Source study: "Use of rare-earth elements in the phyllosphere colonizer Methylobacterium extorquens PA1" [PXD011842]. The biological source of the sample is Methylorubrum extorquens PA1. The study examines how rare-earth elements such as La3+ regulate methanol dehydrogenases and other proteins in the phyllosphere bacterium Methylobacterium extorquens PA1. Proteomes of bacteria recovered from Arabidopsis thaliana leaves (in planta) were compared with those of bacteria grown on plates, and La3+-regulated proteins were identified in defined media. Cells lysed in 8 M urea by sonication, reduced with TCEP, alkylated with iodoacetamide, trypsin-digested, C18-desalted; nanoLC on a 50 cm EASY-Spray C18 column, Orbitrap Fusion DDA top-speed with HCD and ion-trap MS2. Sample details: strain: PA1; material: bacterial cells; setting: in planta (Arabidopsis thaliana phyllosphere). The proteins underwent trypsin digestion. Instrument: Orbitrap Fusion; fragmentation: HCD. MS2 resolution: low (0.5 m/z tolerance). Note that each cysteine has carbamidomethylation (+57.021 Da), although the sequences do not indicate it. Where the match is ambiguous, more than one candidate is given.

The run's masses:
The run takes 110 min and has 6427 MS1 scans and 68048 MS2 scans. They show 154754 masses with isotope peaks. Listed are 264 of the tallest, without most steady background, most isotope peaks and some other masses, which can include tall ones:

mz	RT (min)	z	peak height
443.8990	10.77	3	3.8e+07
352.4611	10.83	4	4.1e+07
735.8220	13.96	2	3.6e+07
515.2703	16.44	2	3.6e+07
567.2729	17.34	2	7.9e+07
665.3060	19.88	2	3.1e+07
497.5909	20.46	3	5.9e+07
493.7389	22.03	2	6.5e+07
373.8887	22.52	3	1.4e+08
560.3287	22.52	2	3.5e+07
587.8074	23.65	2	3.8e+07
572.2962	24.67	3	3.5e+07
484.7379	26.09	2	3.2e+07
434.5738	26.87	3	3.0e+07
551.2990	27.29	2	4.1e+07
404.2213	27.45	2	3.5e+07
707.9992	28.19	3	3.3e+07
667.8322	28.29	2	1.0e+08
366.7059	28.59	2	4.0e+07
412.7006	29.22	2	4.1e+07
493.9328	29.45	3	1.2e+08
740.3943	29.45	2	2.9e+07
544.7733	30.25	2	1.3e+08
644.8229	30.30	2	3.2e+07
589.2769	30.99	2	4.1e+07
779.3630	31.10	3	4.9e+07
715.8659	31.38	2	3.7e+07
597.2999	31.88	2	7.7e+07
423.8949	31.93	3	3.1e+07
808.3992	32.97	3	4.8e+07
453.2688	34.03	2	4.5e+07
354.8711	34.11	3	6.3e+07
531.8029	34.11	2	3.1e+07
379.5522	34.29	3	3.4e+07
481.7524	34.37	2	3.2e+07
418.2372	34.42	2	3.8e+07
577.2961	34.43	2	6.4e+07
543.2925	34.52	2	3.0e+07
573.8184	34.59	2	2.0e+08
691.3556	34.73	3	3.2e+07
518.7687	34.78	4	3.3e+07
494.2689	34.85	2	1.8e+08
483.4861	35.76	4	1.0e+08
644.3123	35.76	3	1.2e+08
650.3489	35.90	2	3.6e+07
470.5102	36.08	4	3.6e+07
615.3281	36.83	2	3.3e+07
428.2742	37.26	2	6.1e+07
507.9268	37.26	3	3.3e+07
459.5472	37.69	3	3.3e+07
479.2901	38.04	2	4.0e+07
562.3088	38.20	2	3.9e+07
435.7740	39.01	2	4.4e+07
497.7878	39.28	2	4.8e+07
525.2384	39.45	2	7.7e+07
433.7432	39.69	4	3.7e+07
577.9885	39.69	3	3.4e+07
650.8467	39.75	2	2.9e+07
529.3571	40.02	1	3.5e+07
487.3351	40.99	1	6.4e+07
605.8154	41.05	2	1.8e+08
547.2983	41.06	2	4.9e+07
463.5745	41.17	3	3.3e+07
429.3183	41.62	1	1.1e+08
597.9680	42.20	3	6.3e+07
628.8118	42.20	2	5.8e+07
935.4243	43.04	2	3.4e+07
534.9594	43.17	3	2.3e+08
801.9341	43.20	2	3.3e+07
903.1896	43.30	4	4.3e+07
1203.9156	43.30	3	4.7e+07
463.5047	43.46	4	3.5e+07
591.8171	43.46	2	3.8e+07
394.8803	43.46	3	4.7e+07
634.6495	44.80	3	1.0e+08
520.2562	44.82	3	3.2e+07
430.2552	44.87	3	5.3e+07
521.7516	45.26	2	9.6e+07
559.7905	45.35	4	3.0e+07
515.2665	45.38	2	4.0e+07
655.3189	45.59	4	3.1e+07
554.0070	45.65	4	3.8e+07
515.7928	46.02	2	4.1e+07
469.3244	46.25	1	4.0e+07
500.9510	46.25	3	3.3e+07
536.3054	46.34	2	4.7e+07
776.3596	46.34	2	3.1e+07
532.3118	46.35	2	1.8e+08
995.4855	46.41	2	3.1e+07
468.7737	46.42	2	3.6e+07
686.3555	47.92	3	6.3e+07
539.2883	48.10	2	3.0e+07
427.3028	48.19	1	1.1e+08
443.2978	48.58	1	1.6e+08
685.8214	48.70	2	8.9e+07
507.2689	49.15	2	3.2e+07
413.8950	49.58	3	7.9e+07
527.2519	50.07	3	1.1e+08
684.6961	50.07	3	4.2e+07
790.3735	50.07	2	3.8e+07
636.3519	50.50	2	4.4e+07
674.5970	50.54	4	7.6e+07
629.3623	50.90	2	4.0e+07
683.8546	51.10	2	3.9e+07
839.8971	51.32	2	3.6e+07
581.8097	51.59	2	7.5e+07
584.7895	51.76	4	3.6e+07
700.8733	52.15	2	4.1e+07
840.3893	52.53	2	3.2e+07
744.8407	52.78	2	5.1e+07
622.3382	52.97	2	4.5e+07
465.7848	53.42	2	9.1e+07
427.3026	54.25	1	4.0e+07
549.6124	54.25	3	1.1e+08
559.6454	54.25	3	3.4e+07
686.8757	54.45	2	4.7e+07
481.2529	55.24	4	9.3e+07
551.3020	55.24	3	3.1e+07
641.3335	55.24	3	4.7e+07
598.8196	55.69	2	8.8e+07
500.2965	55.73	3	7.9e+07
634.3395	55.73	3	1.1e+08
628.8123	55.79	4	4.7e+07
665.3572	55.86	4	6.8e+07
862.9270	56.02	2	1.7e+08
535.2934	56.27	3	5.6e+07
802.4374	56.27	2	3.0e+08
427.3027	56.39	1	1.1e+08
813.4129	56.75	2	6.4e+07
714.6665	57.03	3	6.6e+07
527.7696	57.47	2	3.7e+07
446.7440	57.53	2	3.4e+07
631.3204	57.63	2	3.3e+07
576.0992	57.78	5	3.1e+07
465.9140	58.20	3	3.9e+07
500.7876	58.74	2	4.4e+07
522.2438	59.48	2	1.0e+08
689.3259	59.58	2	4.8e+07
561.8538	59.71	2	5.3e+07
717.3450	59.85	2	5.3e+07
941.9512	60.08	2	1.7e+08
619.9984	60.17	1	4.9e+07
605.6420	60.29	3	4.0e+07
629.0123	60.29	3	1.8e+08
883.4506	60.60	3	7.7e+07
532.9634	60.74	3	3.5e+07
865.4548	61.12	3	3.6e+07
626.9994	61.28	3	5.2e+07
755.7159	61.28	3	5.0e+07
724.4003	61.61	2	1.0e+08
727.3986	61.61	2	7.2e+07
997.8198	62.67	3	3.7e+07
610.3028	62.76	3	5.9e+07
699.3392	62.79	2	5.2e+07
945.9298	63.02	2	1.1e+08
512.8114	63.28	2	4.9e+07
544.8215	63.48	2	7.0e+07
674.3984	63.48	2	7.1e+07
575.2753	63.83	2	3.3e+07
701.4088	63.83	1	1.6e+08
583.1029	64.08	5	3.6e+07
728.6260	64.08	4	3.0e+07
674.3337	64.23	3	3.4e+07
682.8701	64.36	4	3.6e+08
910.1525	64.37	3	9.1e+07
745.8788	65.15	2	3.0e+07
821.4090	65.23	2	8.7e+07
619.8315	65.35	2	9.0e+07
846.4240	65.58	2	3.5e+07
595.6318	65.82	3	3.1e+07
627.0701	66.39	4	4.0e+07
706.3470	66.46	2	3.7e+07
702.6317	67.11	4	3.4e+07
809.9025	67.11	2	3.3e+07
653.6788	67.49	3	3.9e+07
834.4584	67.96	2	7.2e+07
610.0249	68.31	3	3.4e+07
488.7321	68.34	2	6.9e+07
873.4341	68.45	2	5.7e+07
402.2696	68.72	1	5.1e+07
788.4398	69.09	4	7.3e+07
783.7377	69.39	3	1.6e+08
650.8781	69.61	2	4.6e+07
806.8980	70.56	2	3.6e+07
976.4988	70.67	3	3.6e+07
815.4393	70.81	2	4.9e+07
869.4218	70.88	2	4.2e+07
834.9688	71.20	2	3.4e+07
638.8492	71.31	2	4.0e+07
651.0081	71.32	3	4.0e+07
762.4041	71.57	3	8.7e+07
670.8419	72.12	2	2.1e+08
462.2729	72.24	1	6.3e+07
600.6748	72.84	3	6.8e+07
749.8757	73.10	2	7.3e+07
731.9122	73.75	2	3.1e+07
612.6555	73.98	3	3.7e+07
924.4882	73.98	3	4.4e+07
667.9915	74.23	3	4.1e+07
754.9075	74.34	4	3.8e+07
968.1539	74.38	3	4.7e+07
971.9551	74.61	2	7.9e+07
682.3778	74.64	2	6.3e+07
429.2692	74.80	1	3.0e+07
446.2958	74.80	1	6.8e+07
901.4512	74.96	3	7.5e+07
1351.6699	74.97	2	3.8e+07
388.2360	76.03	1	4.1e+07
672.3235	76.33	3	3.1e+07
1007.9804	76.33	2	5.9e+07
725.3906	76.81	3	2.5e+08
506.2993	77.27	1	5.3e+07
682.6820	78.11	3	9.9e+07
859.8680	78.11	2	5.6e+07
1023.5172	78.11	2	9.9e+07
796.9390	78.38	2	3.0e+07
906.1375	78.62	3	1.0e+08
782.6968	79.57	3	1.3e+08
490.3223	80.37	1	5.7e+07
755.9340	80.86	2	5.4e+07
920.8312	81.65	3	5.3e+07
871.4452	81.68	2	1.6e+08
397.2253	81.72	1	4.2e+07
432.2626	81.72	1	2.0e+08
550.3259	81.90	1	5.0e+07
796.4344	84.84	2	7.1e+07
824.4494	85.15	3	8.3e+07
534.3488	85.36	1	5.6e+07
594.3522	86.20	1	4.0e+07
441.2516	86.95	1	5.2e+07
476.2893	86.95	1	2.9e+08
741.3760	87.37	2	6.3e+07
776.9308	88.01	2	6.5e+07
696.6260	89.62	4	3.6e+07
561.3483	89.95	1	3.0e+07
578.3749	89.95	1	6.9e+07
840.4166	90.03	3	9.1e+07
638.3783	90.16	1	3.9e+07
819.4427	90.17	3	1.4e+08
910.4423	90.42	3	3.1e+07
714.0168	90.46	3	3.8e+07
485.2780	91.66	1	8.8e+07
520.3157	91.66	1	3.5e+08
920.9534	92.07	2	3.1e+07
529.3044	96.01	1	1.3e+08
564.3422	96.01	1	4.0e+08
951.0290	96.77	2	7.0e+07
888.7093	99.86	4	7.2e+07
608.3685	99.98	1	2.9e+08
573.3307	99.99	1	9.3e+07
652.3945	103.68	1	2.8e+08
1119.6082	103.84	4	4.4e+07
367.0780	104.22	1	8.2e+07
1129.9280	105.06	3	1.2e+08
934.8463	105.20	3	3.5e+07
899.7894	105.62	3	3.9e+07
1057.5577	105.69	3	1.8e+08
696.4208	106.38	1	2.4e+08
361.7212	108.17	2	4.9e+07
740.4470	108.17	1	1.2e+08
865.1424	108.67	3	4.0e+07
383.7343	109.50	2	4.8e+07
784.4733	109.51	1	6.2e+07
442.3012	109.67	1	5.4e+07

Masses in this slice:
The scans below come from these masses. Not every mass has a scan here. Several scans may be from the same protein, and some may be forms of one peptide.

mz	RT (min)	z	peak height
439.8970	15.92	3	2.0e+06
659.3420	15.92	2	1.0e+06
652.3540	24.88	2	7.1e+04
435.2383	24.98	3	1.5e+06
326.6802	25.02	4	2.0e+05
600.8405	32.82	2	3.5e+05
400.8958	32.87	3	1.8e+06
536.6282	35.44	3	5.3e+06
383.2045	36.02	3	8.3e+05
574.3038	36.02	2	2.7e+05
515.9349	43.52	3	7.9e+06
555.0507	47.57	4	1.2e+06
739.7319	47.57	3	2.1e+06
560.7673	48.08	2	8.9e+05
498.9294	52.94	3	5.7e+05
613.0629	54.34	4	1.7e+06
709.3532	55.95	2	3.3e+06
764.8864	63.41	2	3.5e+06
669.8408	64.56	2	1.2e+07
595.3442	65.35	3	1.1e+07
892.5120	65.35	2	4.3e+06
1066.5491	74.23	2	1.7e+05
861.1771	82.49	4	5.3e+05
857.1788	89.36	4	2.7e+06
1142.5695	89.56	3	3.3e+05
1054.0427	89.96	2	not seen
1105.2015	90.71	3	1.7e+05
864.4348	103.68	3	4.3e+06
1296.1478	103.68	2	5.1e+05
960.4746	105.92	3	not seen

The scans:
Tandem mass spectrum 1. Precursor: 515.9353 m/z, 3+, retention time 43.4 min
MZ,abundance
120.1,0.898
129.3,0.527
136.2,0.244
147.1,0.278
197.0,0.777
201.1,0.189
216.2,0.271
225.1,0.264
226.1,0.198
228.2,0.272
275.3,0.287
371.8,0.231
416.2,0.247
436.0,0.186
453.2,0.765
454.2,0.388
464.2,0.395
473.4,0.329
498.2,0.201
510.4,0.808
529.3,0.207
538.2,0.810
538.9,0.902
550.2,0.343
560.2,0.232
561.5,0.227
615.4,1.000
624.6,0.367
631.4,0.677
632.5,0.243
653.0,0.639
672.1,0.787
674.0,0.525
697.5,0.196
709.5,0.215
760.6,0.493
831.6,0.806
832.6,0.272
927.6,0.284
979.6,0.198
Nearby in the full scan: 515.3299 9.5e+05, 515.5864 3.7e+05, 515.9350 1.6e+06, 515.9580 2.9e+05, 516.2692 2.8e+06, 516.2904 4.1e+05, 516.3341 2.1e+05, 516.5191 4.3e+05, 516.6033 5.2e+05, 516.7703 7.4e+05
Labelled peaks: 147.1 [y1 +K], 275.3 [y2 +K], 560.2 [y5 +GEV], 631.4 [y6 +A], 760.6 [y7 +E], 831.6 [y8 +A], 416.2 [y8 2+], 538.2 [y10 2+ +PF], 624.6 [y12 2+ +GD], 653.0 [y13 2+ +G], 436.0 [y13 3+], 709.5 [y14 2+ +L], 129.3 [y1-H2O], 371.8 [y7-H2O 2+], 529.3 [y10-H2O 2+], 225.1 [b2-NH3], 510.4 [precursor-H2O 3+], 120.1 [imm. F], 632.5 [y6 isotope], 832.6 [y8 isotope]
ID: QLGGDPFAEAGEVKK (very high, 99%)
Protein: 30S ribosomal protein S1 (rpsA, A0A1S1P200, Methylorubrum extorquens)

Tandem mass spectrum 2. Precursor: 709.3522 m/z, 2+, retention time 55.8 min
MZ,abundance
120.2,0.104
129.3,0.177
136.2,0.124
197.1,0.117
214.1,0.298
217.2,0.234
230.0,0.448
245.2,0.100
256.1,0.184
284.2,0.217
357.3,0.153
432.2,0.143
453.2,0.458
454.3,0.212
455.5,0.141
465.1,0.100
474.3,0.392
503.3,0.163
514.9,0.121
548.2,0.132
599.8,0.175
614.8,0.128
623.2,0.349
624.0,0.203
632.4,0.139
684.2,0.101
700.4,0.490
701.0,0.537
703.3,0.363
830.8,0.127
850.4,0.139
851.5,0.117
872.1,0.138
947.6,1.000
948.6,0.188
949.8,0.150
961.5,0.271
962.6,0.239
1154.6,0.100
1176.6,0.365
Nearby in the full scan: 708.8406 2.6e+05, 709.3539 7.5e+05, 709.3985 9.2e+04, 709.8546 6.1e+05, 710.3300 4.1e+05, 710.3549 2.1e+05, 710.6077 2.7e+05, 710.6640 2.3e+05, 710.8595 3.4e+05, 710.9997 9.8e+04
Relative to scan 1, this peptide measures about 128.09 Da lighter. Shifted by that mass, divided by the ion's charge: scan 1's y5 to 432.2 (y4 here), y6 to 503.3 (y5 here), y7 to 632.4 (y6 here), y8 to 703.3 (y7 here), y10 2+ to 474.3 (y9 2+ here).
Labelled peaks: 432.2 [y4], 503.3 [y5 +A], 632.4 [y6 +E], 703.3 [y7 +A], 850.4 [y8 +F], 947.6 [y9 +P], 474.3 [y9 2+], 1176.6 [y12 +GGD], 357.3 [y3-H2O], 453.2 [b5-H2O], 214.1 [a2], 700.4 [precursor-H2O 2+], 120.2 [imm. F], 948.6 [y9 isotope]
ID: QLGGDPFAEAGEVK (very high, 99%)
Protein: 30S ribosomal protein S1 (rpsA, A0A1S1P200, Methylorubrum extorquens)

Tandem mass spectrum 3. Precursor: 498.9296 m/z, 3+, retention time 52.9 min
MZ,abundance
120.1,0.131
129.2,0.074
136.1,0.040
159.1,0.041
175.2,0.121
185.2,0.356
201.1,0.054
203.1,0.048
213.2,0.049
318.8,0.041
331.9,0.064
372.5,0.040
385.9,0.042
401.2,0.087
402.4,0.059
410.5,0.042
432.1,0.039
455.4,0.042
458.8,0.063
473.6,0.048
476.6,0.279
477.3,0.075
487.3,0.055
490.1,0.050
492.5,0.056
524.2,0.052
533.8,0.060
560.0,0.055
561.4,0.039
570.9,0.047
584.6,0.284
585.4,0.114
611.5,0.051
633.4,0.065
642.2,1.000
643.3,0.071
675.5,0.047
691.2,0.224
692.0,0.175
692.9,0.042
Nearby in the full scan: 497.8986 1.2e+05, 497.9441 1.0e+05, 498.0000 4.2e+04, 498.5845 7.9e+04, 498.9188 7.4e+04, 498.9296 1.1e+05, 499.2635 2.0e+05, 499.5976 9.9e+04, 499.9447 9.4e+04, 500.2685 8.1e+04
Labelled peaks: 175.2 [y1 +R], 476.6 [y7 2+], 533.8 [y8 2+ +D], 584.6 [y9 2+ +T], 642.2 [y10 2+ +D], 691.2 [y11 2+ +V], 213.2 [b2 +LV], 185.2 [a2], 401.2 [a4], 120.1 [imm. F]
ID: LVDTDMQTFIRR (very high, 99%)
Protein: 30S ribosomal protein S1 (rpsA, A0A1S1P200, Methylorubrum extorquens)

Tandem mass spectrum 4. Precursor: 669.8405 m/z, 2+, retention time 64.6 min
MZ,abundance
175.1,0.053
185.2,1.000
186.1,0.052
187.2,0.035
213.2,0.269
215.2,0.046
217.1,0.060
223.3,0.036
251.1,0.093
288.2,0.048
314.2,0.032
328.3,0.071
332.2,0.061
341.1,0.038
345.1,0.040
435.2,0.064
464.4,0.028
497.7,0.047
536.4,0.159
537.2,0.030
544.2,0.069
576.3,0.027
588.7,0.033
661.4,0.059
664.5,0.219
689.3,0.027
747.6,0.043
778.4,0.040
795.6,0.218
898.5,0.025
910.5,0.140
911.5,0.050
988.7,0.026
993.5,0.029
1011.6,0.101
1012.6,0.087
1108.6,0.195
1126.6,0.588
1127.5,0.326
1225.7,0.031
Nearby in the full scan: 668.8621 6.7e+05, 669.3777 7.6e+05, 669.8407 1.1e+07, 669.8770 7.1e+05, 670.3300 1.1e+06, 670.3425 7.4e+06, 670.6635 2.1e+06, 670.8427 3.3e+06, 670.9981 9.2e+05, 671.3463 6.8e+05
Labelled peaks: 175.1 [y1 +R], 288.2 [y2 +I], 435.2 [y3 +F], 536.4 [y4 +T], 664.5 [y5 +Q], 795.6 [y6 +M], 910.5 [y7 +D], 1011.6 [y8 +T], 1126.6 [y9 +D], 1225.7 [y10 +V], 213.2 [b2 +LV], 328.3 [b3 +D], 544.2 [b5 +TD], 778.4 [y6-NH3], 993.5 [y8-H2O], 1108.6 [y9-H2O], 185.2 [a2], 537.2 [y4 isotope], 911.5 [y7 isotope], 1127.5 [y9 isotope]
ID: LVDTDMQTFIR (very high, 99%)
Protein: 30S ribosomal protein S1 (rpsA, A0A1S1P200, Methylorubrum extorquens)

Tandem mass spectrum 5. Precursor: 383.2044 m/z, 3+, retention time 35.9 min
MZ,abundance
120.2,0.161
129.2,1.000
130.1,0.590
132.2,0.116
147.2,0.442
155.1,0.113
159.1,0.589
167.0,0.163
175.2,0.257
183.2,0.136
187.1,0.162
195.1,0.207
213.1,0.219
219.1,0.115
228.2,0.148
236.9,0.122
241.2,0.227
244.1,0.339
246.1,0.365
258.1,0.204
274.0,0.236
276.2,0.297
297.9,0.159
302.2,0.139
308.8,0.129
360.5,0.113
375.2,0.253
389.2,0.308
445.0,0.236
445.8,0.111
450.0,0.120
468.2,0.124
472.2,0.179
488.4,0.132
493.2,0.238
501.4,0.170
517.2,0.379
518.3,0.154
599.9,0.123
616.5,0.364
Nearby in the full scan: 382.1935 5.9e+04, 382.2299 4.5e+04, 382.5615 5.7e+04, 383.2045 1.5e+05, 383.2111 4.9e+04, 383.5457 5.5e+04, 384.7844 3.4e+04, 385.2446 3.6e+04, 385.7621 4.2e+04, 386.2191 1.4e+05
Labelled peaks: 147.2 [y1 +K], 276.2 [y2 +E], 389.2 [y3 +L], 195.1 [y3 2+], 517.2 [y4 +K], 616.5 [y5 +V], 308.8 [y5 2+], 501.4 [b8 2+], 129.2 [y1-H2O], 159.1 [imm. W], 518.3 [y4 isotope]
ID: EESWVKLEK (very high, 99%)
Protein: 30S ribosomal protein S1 (rpsA, A0A1S1P200, Methylorubrum extorquens)

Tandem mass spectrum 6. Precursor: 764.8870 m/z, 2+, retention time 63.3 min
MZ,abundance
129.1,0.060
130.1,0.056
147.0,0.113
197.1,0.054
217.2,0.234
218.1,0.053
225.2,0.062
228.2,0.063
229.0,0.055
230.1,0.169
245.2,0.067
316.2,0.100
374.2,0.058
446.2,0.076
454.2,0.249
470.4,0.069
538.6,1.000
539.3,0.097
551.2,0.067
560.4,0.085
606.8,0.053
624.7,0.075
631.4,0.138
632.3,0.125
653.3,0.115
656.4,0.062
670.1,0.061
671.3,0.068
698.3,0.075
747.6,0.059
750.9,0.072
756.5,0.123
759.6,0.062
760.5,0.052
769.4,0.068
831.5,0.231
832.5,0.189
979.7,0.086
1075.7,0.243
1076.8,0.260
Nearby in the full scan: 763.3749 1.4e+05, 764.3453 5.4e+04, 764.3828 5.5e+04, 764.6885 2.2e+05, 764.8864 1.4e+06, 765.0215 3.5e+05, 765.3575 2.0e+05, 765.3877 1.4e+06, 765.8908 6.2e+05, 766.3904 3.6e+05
Relative to scan 1, the neutral mass is about 17.02 Da lighter. The peaks in common include that scan's y1, y5, y6, y8, y10 2+, y12 2+ and y13 2+.
Labelled peaks: 147.0 [y1 +K], 374.2 [y3 +VK], 560.4 [y5 +GE], 631.4 [y6 +A], 831.5 [y8 +AE], 1075.7 [y10 +PF], 538.6 [y10 2+], 624.7 [y12 2+ +GD], 653.3 [y13 2+ +G], 225.2 [b2 +(pyro)-QL], 454.2 [b5 +GGD], 551.2 [b6 +P], 698.3 [b7 +F], 769.4 [b8 +A], 129.1 [y1-H2O], 197.1 [a2]
ID: (pyro)-QLGGDPFAEAGEVKK (very high, 99%)
Protein: 30S ribosomal protein S1 (rpsA, A0A1S1P200, Methylorubrum extorquens)

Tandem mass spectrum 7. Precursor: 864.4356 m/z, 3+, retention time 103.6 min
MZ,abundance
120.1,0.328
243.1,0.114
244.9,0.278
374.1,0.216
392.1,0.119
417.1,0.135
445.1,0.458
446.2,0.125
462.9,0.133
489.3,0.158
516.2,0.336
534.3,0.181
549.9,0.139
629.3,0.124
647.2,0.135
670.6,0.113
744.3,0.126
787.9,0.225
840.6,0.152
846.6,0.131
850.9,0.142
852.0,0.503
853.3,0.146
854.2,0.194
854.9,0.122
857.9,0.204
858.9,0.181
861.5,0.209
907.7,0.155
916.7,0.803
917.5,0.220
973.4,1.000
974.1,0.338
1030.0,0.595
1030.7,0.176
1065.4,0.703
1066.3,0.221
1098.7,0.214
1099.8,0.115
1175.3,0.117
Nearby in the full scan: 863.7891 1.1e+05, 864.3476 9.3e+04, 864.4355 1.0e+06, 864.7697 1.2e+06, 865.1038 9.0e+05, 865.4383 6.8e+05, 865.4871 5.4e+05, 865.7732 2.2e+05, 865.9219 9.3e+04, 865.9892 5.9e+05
Labelled peaks: 489.3 [y5], 417.1 [y8 2+ +ITE], 1098.7 [y10 +HE], 549.9 [y10 2+], 670.6 [y12 2+ +LQ], 744.3 [y13 2+ +F], 787.9 [y14 2+ +S], 852.0 [y15 2+ +E], 916.7 [y16 2+ +E], 973.4 [y17 2+ +L], 1030.0 [y18 2+ +L], 1065.4 [y19 2+ +A], 392.1 [b3 +EDF], 534.3 [b5 +AA], 647.2 [b6 +L], 907.7 [y16-H2O 2+], 374.1 [b3-H2O], 516.2 [b5-H2O], 629.3 [b6-H2O], 861.5 [a8], 445.1 [b4-H2O or b8 2+], 120.1 [imm. F], 1099.8 [y10 isotope]
ID: EDFAALLEESFLQHEITEGSVVK (very high, 99%)
Protein: 30S ribosomal protein S1 (rpsA, A0A1S1P200, Methylorubrum extorquens)

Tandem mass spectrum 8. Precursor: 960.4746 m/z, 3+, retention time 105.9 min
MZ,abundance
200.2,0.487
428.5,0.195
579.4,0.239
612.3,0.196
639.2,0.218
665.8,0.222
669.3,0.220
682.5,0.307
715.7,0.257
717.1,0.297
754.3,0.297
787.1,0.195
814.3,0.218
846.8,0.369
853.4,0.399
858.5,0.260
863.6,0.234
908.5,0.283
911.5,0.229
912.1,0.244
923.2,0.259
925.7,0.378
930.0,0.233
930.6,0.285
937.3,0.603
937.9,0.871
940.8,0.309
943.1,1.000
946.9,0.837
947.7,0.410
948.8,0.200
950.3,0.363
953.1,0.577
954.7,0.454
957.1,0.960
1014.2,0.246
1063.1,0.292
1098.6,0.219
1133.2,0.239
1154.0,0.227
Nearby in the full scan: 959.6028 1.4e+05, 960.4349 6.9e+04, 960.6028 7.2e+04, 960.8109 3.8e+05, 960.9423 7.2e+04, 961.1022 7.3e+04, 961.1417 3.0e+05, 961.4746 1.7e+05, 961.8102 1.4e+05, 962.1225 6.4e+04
Labelled peaks: 579.4 [y4], 715.7 [y12 2+], 943.1 [y17 2+], 612.3 [b11 2+], 669.3 [b13 2+ +GG], 717.1 [b14-H2O 2+], 200.2 [a2], 954.7 [precursor-H2O 3+]
ID: NITEYGAFVDLGGIDGLLHVTDM(ox)AWR (low, 60%)
Protein: 30S ribosomal protein S1 (rpsA, A0A1S1P200, Methylorubrum extorquens), if the peptide is right

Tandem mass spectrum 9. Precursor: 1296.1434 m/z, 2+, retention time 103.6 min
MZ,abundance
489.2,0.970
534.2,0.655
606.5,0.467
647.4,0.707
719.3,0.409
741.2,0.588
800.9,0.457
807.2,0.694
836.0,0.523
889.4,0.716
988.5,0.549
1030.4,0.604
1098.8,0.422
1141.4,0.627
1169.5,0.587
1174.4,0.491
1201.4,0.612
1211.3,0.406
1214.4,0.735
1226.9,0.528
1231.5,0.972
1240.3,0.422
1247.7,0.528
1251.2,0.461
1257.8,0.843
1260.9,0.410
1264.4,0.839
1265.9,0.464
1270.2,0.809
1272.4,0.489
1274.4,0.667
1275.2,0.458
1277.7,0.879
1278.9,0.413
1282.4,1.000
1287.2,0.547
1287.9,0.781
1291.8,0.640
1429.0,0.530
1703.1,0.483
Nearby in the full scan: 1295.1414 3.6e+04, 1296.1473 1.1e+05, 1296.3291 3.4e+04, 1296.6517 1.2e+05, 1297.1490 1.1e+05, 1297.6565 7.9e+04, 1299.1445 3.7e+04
The same neutral mass as scan 7, at another charge and at about the same time. The peaks in common include that scan's b5, b6 and y5.
Labelled peaks: 489.2 [y5], 719.3 [y7 +TE], 1226.9 [y11], 1703.1 [y15], 1174.4 [y21 2+], 534.2 [b5], 647.4 [b6 +L], 889.4 [b8 +LE], 1287.2 [precursor-H2O 2+]
ID: EDFAALLEESFLQHEITEGSVVK (high, 90%)
Protein: 30S ribosomal protein S1 (rpsA, A0A1S1P200, Methylorubrum extorquens)

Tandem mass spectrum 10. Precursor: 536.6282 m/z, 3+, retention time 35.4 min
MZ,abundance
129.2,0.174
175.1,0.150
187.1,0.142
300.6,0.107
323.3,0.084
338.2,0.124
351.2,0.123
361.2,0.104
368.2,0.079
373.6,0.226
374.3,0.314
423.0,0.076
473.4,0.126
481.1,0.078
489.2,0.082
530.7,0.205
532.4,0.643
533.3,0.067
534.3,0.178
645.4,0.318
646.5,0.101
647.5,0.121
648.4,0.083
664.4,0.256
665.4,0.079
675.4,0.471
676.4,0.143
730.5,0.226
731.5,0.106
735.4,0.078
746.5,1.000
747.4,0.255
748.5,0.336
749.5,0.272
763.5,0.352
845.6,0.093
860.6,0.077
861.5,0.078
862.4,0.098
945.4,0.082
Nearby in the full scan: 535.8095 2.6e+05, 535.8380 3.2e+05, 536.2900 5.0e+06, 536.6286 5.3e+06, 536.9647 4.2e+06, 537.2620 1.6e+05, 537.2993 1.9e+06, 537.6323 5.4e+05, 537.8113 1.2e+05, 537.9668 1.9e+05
Labelled peaks: 532.4 [y5], 645.4 [y6 +I], 746.5 [y7 +T], 845.6 [y8 +V], 351.2 [b3 +VNH], 664.4 [b6 +PSE], 763.5 [b7 +V], 862.4 [b8 +V], 129.2 [y1-H2O], 423.0 [b8-H2O 2+], 735.4 [a7], 323.3 [a3 or y6 2+], 530.7 [precursor-H2O 3+], 533.3 [y5 isotope], 646.5 [y6 isotope], 665.4 [b6 isotope], 747.4 [y7 isotope]
ID: VNHPSEVVTIGQTVK (very high, 99%)
Protein: 30S ribosomal protein S1 (rpsA, A0A1S1P200, Methylorubrum extorquens)

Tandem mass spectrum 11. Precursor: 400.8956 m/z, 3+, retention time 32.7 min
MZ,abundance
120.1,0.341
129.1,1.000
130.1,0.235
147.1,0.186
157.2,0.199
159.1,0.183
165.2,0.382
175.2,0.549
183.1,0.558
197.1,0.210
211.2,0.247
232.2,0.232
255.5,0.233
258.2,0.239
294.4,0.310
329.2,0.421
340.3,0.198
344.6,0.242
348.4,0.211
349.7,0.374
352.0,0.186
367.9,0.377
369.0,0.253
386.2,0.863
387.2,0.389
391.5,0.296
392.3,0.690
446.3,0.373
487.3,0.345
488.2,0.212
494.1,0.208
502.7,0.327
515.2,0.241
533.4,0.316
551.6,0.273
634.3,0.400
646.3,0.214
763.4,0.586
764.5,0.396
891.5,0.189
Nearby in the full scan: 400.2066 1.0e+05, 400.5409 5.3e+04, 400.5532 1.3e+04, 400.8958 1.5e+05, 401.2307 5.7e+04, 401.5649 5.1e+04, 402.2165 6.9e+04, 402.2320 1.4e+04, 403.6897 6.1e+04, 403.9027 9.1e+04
Labelled peaks: 175.2 [y1 +R], 232.2 [y2 +G], 329.2 [y3 +P], 165.2 [y3 2+], 386.2 [y4 +G], 487.3 [y5 +T], 634.3 [y6 +F], 763.4 [y7 +E], 891.5 [y8 +K], 446.3 [y8 2+], 502.7 [y9 2+ +L], 551.6 [y10 2+ +P], 367.9 [y10 3+], 197.1 [b2 +VP], 157.2 [y1-H2O], 120.1 [imm. F]
ID: VPLKEFTGPGR (very high, 99%)
Protein: 30S ribosomal protein S1 (rpsA, A0A1S1P200, Methylorubrum extorquens)

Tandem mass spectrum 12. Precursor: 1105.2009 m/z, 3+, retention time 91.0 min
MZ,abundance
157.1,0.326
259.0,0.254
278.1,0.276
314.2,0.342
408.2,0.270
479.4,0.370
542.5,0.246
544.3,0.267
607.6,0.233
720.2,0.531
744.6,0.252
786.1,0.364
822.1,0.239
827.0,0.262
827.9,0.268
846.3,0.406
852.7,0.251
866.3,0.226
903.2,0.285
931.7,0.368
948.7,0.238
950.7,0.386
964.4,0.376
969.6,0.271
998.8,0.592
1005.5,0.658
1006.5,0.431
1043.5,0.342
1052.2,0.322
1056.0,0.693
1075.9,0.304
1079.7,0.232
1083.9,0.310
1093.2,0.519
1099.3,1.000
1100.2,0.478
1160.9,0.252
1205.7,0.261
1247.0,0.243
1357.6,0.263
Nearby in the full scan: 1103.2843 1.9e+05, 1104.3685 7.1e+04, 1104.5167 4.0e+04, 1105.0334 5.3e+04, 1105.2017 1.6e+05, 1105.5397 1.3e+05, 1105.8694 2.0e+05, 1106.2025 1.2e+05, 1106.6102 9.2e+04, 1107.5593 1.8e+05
Labelled peaks: 408.2 [y3 +FNK], 479.4 [y4 +A], 607.6 [y6 +GA], 720.2 [y7 +L], 948.7 [y9 +DI], 1005.5 [y10 +G], 1205.7 [y12 +SL], 314.2 [b3 +ALE], 157.1 [a2], 1099.3 [precursor-H2O 3+], 1006.5 [y10 isotope]
ID: ALEVAEEKEAM(ox)AQFGSADSGASLGDILGAAFNK (high, 90%)
Protein: 30S ribosomal protein S1 (rpsA, A0A1S1P200, Methylorubrum extorquens)

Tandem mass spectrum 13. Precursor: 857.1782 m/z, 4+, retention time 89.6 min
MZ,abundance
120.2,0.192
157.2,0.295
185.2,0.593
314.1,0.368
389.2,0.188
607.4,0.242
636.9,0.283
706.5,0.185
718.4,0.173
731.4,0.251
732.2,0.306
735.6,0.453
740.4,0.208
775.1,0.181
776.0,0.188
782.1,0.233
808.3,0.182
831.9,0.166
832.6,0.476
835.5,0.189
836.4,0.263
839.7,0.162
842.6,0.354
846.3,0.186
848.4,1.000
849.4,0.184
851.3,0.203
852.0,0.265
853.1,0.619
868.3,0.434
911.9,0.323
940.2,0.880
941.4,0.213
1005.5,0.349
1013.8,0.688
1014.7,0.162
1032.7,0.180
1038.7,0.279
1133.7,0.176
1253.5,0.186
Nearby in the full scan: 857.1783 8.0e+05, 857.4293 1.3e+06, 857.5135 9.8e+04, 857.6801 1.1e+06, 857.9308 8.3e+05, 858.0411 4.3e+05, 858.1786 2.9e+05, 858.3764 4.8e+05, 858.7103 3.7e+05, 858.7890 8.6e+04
Labelled peaks: 389.2 [y3 +NKK], 607.4 [y5 +AF], 735.6 [y7 +GA], 848.4 [y8 +L], 1133.7 [y11 +GDI], 731.4 [y15 2+], 832.6 [y17 2+ +DS], 868.3 [y18 2+ +A], 911.9 [y19 2+ +S], 940.2 [y20 2+ +G], 1013.8 [y21 2+ +F], 1005.5 [y30 3+], 185.2 [b2 +AL], 314.1 [b3 +E], 636.9 [b12 2+], 718.4 [y7-NH3], 157.2 [a2], 120.2 [imm. F], 849.4 [y8 isotope]
ID: ALEVAEEKEAMAQFGSADSGASLGDILGAAFNKK (very high, 99%)
Protein: 30S ribosomal protein S1 (rpsA, A0A1S1P200, Methylorubrum extorquens)

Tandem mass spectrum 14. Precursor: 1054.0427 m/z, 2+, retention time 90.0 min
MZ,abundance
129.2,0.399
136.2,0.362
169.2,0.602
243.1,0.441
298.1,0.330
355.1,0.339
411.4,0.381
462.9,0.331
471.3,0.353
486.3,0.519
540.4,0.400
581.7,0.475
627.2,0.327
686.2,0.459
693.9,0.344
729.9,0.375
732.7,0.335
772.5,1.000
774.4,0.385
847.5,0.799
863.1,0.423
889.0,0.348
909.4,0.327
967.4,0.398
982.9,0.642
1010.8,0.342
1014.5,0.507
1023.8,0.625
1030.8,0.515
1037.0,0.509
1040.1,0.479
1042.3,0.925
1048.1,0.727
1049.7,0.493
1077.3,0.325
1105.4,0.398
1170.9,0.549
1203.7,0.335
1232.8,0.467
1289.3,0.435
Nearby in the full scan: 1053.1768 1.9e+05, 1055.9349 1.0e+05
Labelled peaks: nothing assigned
ID: unidentified

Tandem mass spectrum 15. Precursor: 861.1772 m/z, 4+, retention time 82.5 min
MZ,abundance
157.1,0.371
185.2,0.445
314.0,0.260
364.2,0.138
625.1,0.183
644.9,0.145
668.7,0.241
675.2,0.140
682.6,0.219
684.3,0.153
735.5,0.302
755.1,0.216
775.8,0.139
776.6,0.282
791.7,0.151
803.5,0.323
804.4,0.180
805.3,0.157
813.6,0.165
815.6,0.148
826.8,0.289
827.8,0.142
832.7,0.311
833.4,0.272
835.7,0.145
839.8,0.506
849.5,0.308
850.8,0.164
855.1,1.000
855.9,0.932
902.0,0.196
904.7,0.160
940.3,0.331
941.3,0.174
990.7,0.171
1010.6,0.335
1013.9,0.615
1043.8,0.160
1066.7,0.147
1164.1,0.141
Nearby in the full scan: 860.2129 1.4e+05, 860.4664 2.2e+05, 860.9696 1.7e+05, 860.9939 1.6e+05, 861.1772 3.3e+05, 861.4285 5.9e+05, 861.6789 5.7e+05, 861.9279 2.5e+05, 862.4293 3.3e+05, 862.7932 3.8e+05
Against scan 13, this peptide measures about 16.00 Da heavier. Shared peaks include scan 13's b2, b3, y7, y17 2+, y20 2+ and y21 2+. Moved by the same mass, divided by the ion's charge: that scan's b12 2+ to 644.9.
Labelled peaks: 735.5 [y7], 832.7 [y17 2+], 940.3 [y20 2+ +GSA], 1013.9 [y21 2+ +F], 791.7 [y24 3+ +M(ox)AQ], 1043.8 [y31 3+], 185.2 [b2 +AL], 314.0 [b3 +E], 644.9 [b12 2+], 157.1 [a2], 1010.6 [y30 3+ or b20-H2O 2+]
ID: ALEVAEEKEAM(ox)AQFGSADSGASLGDILGAAFNKK (high, 90%)
Protein: 30S ribosomal protein S1 (rpsA, A0A1S1P200, Methylorubrum extorquens)

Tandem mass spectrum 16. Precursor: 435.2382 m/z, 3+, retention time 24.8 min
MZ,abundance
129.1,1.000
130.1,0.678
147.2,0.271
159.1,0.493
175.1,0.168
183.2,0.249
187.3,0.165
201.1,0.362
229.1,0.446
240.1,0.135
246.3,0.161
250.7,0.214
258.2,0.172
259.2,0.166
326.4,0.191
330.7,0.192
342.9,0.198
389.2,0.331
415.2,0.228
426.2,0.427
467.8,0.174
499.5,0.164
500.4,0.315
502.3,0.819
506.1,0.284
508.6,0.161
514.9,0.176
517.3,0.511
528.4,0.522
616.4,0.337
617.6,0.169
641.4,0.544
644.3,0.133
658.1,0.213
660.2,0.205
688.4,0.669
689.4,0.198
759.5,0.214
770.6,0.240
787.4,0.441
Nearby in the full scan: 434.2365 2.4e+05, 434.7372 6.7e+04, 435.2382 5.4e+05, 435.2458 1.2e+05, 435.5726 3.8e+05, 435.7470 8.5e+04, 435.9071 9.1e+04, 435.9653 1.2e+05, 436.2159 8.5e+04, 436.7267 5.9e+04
Compared with scan 5, the neutral mass is about 156.10 Da heavier. Recurring here: that scan's y1, y3, y4 and y5.
Labelled peaks: 147.2 [y1 +K], 389.2 [y3 +LE], 517.3 [y4 +K], 616.4 [y5 +V], 415.2 [b3 +REE], 502.3 [b4 +S], 688.4 [b5 +W], 787.4 [b6 +V], 514.9 [b8 2+ +KL], 129.1 [a1 or y1-H2O], 258.2 [a2 or y2-H2O], 159.1 [imm. W], 689.4 [b5 isotope]
ID: REESWVKLEK (very high, 99%)
Protein: 30S ribosomal protein S1 (rpsA, A0A1S1P200, Methylorubrum extorquens)

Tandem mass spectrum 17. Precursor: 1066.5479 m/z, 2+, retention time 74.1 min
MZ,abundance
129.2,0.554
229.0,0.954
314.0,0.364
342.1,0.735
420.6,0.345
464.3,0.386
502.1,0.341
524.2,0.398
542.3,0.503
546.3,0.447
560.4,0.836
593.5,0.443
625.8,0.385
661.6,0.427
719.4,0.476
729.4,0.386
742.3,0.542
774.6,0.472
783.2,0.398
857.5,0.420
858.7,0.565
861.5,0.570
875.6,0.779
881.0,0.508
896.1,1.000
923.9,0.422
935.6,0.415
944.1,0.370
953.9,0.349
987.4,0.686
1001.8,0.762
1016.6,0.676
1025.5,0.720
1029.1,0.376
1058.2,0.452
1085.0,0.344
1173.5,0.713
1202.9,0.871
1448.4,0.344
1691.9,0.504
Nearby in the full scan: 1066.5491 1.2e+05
Labelled peaks: 875.6 [y8], 1202.9 [y11 +VEV], 1691.9 [y15], 896.1 [y16 2+ +V], 1016.6 [y18 2+ +QI], 229.0 [b2 +(carb)-GQ], 342.1 [b3 +I], 542.3 [b5 +VT], 129.2 [y1-H2O], 524.2 [b5-H2O], 314.0 [a3]
ID: (carb)-GQIVTCEVVEVKDSGLEVK (high, 90%)
Protein: 30S ribosomal protein S1 (rpsA, A0A1S1P200, Methylorubrum extorquens)

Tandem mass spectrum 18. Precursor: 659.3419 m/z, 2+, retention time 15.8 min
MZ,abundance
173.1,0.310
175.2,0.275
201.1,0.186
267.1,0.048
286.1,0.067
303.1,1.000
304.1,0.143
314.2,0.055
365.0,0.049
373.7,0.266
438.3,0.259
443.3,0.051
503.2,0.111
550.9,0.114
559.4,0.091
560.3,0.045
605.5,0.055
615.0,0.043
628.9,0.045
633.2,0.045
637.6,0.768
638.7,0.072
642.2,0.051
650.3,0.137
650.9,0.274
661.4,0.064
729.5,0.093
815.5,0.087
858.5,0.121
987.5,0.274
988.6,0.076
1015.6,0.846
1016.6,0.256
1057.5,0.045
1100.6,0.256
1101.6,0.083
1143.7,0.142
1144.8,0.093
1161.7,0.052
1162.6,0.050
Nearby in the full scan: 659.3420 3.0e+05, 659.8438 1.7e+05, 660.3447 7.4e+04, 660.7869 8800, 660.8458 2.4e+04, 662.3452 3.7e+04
Labelled peaks: 175.2 [y1 +R], 303.1 [y2 +Q], 503.2 [y4 +AE], 373.7 [y6 2+ +SR], 438.3 [y7 2+ +E], 559.4 [y9 2+ +LE], 201.1 [b2 +TV], 314.2 [b3 +L], 443.3 [b4 +E], 815.5 [b7 +ESR], 1015.6 [b9 +AE], 1143.7 [b10 +Q], 729.5 [y6-NH3], 1100.6 [y9-NH3], 173.1 [a2], 858.5 [y7-NH3 or a8], 987.5 [y8-NH3 or a9], 650.3 [precursor-H2O 2+], 1016.6 [b9 isotope], 1101.6 [y9-NH3 isotope], 1144.8 [b10 isotope]
ID: TVLEESRAEQR (very high, 99%)
Protein: 30S ribosomal protein S1 (rpsA, A0A1S1P200, Methylorubrum extorquens)

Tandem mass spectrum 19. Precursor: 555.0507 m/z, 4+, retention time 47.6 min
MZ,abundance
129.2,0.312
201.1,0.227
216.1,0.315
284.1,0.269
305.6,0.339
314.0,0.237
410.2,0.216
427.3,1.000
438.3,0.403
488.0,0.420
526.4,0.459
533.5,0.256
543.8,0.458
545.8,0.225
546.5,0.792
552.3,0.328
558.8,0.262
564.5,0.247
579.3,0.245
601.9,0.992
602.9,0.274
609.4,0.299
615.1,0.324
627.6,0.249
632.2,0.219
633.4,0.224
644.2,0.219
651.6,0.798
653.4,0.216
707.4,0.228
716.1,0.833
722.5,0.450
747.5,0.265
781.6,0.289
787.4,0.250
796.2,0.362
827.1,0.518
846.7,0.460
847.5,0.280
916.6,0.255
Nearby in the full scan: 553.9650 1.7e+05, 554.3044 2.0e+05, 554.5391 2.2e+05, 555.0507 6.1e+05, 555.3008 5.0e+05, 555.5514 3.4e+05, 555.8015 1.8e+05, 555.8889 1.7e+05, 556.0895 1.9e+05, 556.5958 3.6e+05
Labelled peaks: 632.2 [y6], 747.5 [y7 +D], 438.3 [y8 2+ +K], 552.3 [y10 2+ +EV], 601.9 [y11 2+ +V], 651.6 [y12 2+ +V], 716.1 [y13 2+ +E], 796.2 [y14 2+ +C], 846.7 [y15 2+ +T], 427.3 [b4], 526.4 [b5 +V], 627.6 [b6 +T], 787.4 [b7 +C], 916.6 [b8 +E], 615.1 [b17 3+], 129.2 [y1-H2O], 410.2 [b4-NH3], 488.0 [y9 2+ or y4]
ID: KGQIVTCEVVEVKDSGLEVK (very high, 99%)
Protein: 30S ribosomal protein S1 (rpsA, A0A1S1P200, Methylorubrum extorquens)

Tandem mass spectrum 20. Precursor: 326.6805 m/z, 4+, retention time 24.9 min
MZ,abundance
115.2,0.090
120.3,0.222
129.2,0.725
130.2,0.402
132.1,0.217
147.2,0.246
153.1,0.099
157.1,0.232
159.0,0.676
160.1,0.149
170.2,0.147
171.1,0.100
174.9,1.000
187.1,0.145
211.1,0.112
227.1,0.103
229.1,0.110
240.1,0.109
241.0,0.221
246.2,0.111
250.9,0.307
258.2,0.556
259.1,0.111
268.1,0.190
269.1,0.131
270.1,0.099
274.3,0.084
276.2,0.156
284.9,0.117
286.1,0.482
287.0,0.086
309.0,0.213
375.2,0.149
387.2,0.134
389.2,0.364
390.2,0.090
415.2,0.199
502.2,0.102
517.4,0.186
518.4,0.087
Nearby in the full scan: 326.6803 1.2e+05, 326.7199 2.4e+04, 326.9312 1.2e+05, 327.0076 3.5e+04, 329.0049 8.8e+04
The same neutral mass as scan 16, in a different charge state and at about the same time. Shared peaks include that scan's b3, b4, y1, y3 and y4.
Labelled peaks: 147.2 [y1 +K], 276.2 [y2 +E], 389.2 [y3 +L], 517.4 [y4 +K], 309.0 [y5 2+ +V], 286.1 [b2 +RE], 415.2 [b3 +E], 502.2 [b4 +S], 268.1 [b2-H2O], 258.2 [a2], 387.2 [a3], 129.2 [a1 or y1-H2O], 159.0 [imm. W], 390.2 [y3 isotope], 518.4 [y4 isotope]
ID: REESWVKLEK (very high, 99%)
Protein: 30S ribosomal protein S1 (rpsA, A0A1S1P200, Methylorubrum extorquens)

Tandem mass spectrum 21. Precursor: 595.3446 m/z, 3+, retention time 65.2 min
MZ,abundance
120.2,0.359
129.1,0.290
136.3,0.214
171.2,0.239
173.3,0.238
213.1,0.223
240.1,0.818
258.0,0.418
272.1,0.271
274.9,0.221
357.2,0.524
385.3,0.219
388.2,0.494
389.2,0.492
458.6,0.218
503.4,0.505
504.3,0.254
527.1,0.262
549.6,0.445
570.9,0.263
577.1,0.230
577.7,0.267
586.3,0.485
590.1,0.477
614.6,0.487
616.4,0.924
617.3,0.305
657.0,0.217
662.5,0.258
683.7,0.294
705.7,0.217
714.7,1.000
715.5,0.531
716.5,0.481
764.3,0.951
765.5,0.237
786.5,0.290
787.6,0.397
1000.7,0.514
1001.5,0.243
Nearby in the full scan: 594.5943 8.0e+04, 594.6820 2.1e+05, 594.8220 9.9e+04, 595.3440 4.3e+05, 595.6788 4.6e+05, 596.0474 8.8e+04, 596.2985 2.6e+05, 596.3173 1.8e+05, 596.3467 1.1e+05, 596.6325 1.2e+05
Labelled peaks: 388.2 [y4], 503.4 [y5 +D], 616.4 [y6 +I], 715.5 [y7 +V], 786.5 [y8 +A], 1000.7 [y10 +DV], 714.7 [y14 2+], 764.3 [y15 2+ +V], 357.2 [b4], 129.1 [y1-H2O], 705.7 [y14-H2O 2+], 617.3 [y6 isotope], 1001.5 [y10 isotope]
ID: GTVVGIEKDVAVIDIGAK (very high, 99%)
Protein: 30S ribosomal protein S1 (rpsA, A0A1S1P200, Methylorubrum extorquens)

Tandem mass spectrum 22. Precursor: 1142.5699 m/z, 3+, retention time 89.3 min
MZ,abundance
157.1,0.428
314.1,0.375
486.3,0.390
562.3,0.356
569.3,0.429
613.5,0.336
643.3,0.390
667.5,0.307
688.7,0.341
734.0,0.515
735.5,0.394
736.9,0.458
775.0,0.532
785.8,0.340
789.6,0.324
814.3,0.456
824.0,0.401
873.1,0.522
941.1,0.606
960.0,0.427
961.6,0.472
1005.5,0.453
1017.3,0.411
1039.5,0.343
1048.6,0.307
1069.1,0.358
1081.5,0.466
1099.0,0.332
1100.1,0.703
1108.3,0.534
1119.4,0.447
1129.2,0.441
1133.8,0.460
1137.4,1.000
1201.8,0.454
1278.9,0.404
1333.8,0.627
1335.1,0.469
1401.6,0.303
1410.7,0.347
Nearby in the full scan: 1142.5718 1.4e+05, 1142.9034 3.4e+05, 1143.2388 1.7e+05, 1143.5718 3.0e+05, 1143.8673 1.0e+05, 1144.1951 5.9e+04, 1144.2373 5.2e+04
The same neutral mass as scan 13, at another charge and at about the same time. Recurring here: scan 13's b3, y7, y11 and y30 3+.
Labelled peaks: 735.5 [y7], 961.6 [y9 +IL], 1133.8 [y11 +GD], 1333.8 [y13 +SL], 667.5 [y13 2+], 1278.9 [y26 2+], 1005.5 [y30 3+], 1119.4 [y33 3+ +LEV], 314.1 [b3 +ALE], 613.5 [b6 +VAE], 1201.8 [b11], 157.1 [a2], 1081.5 [y32 3+ or b22-H2O 2+]
ID: ALEVAEEKEAMAQFGSADSGASLGDILGAAFNKK (high, 90%)
Protein: 30S ribosomal protein S1 (rpsA, A0A1S1P200, Methylorubrum extorquens)

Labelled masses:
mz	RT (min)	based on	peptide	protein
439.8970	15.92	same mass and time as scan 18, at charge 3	TVLEESRAEQR	rpsA
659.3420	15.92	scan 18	TVLEESRAEQR	rpsA
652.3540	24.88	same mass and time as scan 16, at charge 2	REESWVKLEK	rpsA
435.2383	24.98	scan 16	REESWVKLEK	rpsA
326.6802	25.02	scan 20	REESWVKLEK	rpsA
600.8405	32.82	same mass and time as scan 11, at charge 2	VPLKEFTGPGR	rpsA
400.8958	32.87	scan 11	VPLKEFTGPGR	rpsA
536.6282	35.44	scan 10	VNHPSEVVTIGQTVK	rpsA
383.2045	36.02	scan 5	EESWVKLEK	rpsA
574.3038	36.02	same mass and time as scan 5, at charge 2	EESWVKLEK	rpsA
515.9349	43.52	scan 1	QLGGDPFAEAGEVKK	rpsA
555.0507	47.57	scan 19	KGQIVTCEVVEVKDSGLEVK	rpsA
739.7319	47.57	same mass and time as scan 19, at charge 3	KGQIVTCEVVEVKDSGLEVK	rpsA
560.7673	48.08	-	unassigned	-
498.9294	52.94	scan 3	LVDTDMQTFIRR	rpsA
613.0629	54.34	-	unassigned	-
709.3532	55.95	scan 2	QLGGDPFAEAGEVK	rpsA
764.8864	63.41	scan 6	(pyro)-QLGGDPFAEAGEVKK	rpsA
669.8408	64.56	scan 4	LVDTDMQTFIR	rpsA
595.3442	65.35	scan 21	GTVVGIEKDVAVIDIGAK	rpsA
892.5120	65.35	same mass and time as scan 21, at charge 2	GTVVGIEKDVAVIDIGAK	rpsA
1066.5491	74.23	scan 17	(carb)-GQIVTCEVVEVKDSGLEVK	rpsA
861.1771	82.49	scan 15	ALEVAEEKEAM(ox)AQFGSADSGASLGDILGAAFNKK	rpsA
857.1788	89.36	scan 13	ALEVAEEKEAMAQFGSADSGASLGDILGAAFNKK	rpsA
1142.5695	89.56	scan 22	ALEVAEEKEAMAQFGSADSGASLGDILGAAFNKK	rpsA
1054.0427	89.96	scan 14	unassigned	-
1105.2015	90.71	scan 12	ALEVAEEKEAM(ox)AQFGSADSGASLGDILGAAFNK	rpsA
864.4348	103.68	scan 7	EDFAALLEESFLQHEITEGSVVK	rpsA
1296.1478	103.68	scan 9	EDFAALLEESFLQHEITEGSVVK	rpsA
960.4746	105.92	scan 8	NITEYGAFVDLGGIDGLLHVTDM(ox)AWR (uncertain)	rpsA, if the peptide is right

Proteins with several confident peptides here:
- Scans 1, 2, 3, 4, 5, 6, 7, 9, 10, 11, 12, 13, 15, 16, 17, 18, 19, 20, 21 and 22: 15 peptides of 30S ribosomal protein S1 (rpsA, A0A1S1P200, Methylorubrum extorquens). These scans cover residues 13-53, 58-68, 101-110, 182-192, 238-252, 445-490 and 531-564 of its 570 residues. Scan 8 may belong here too.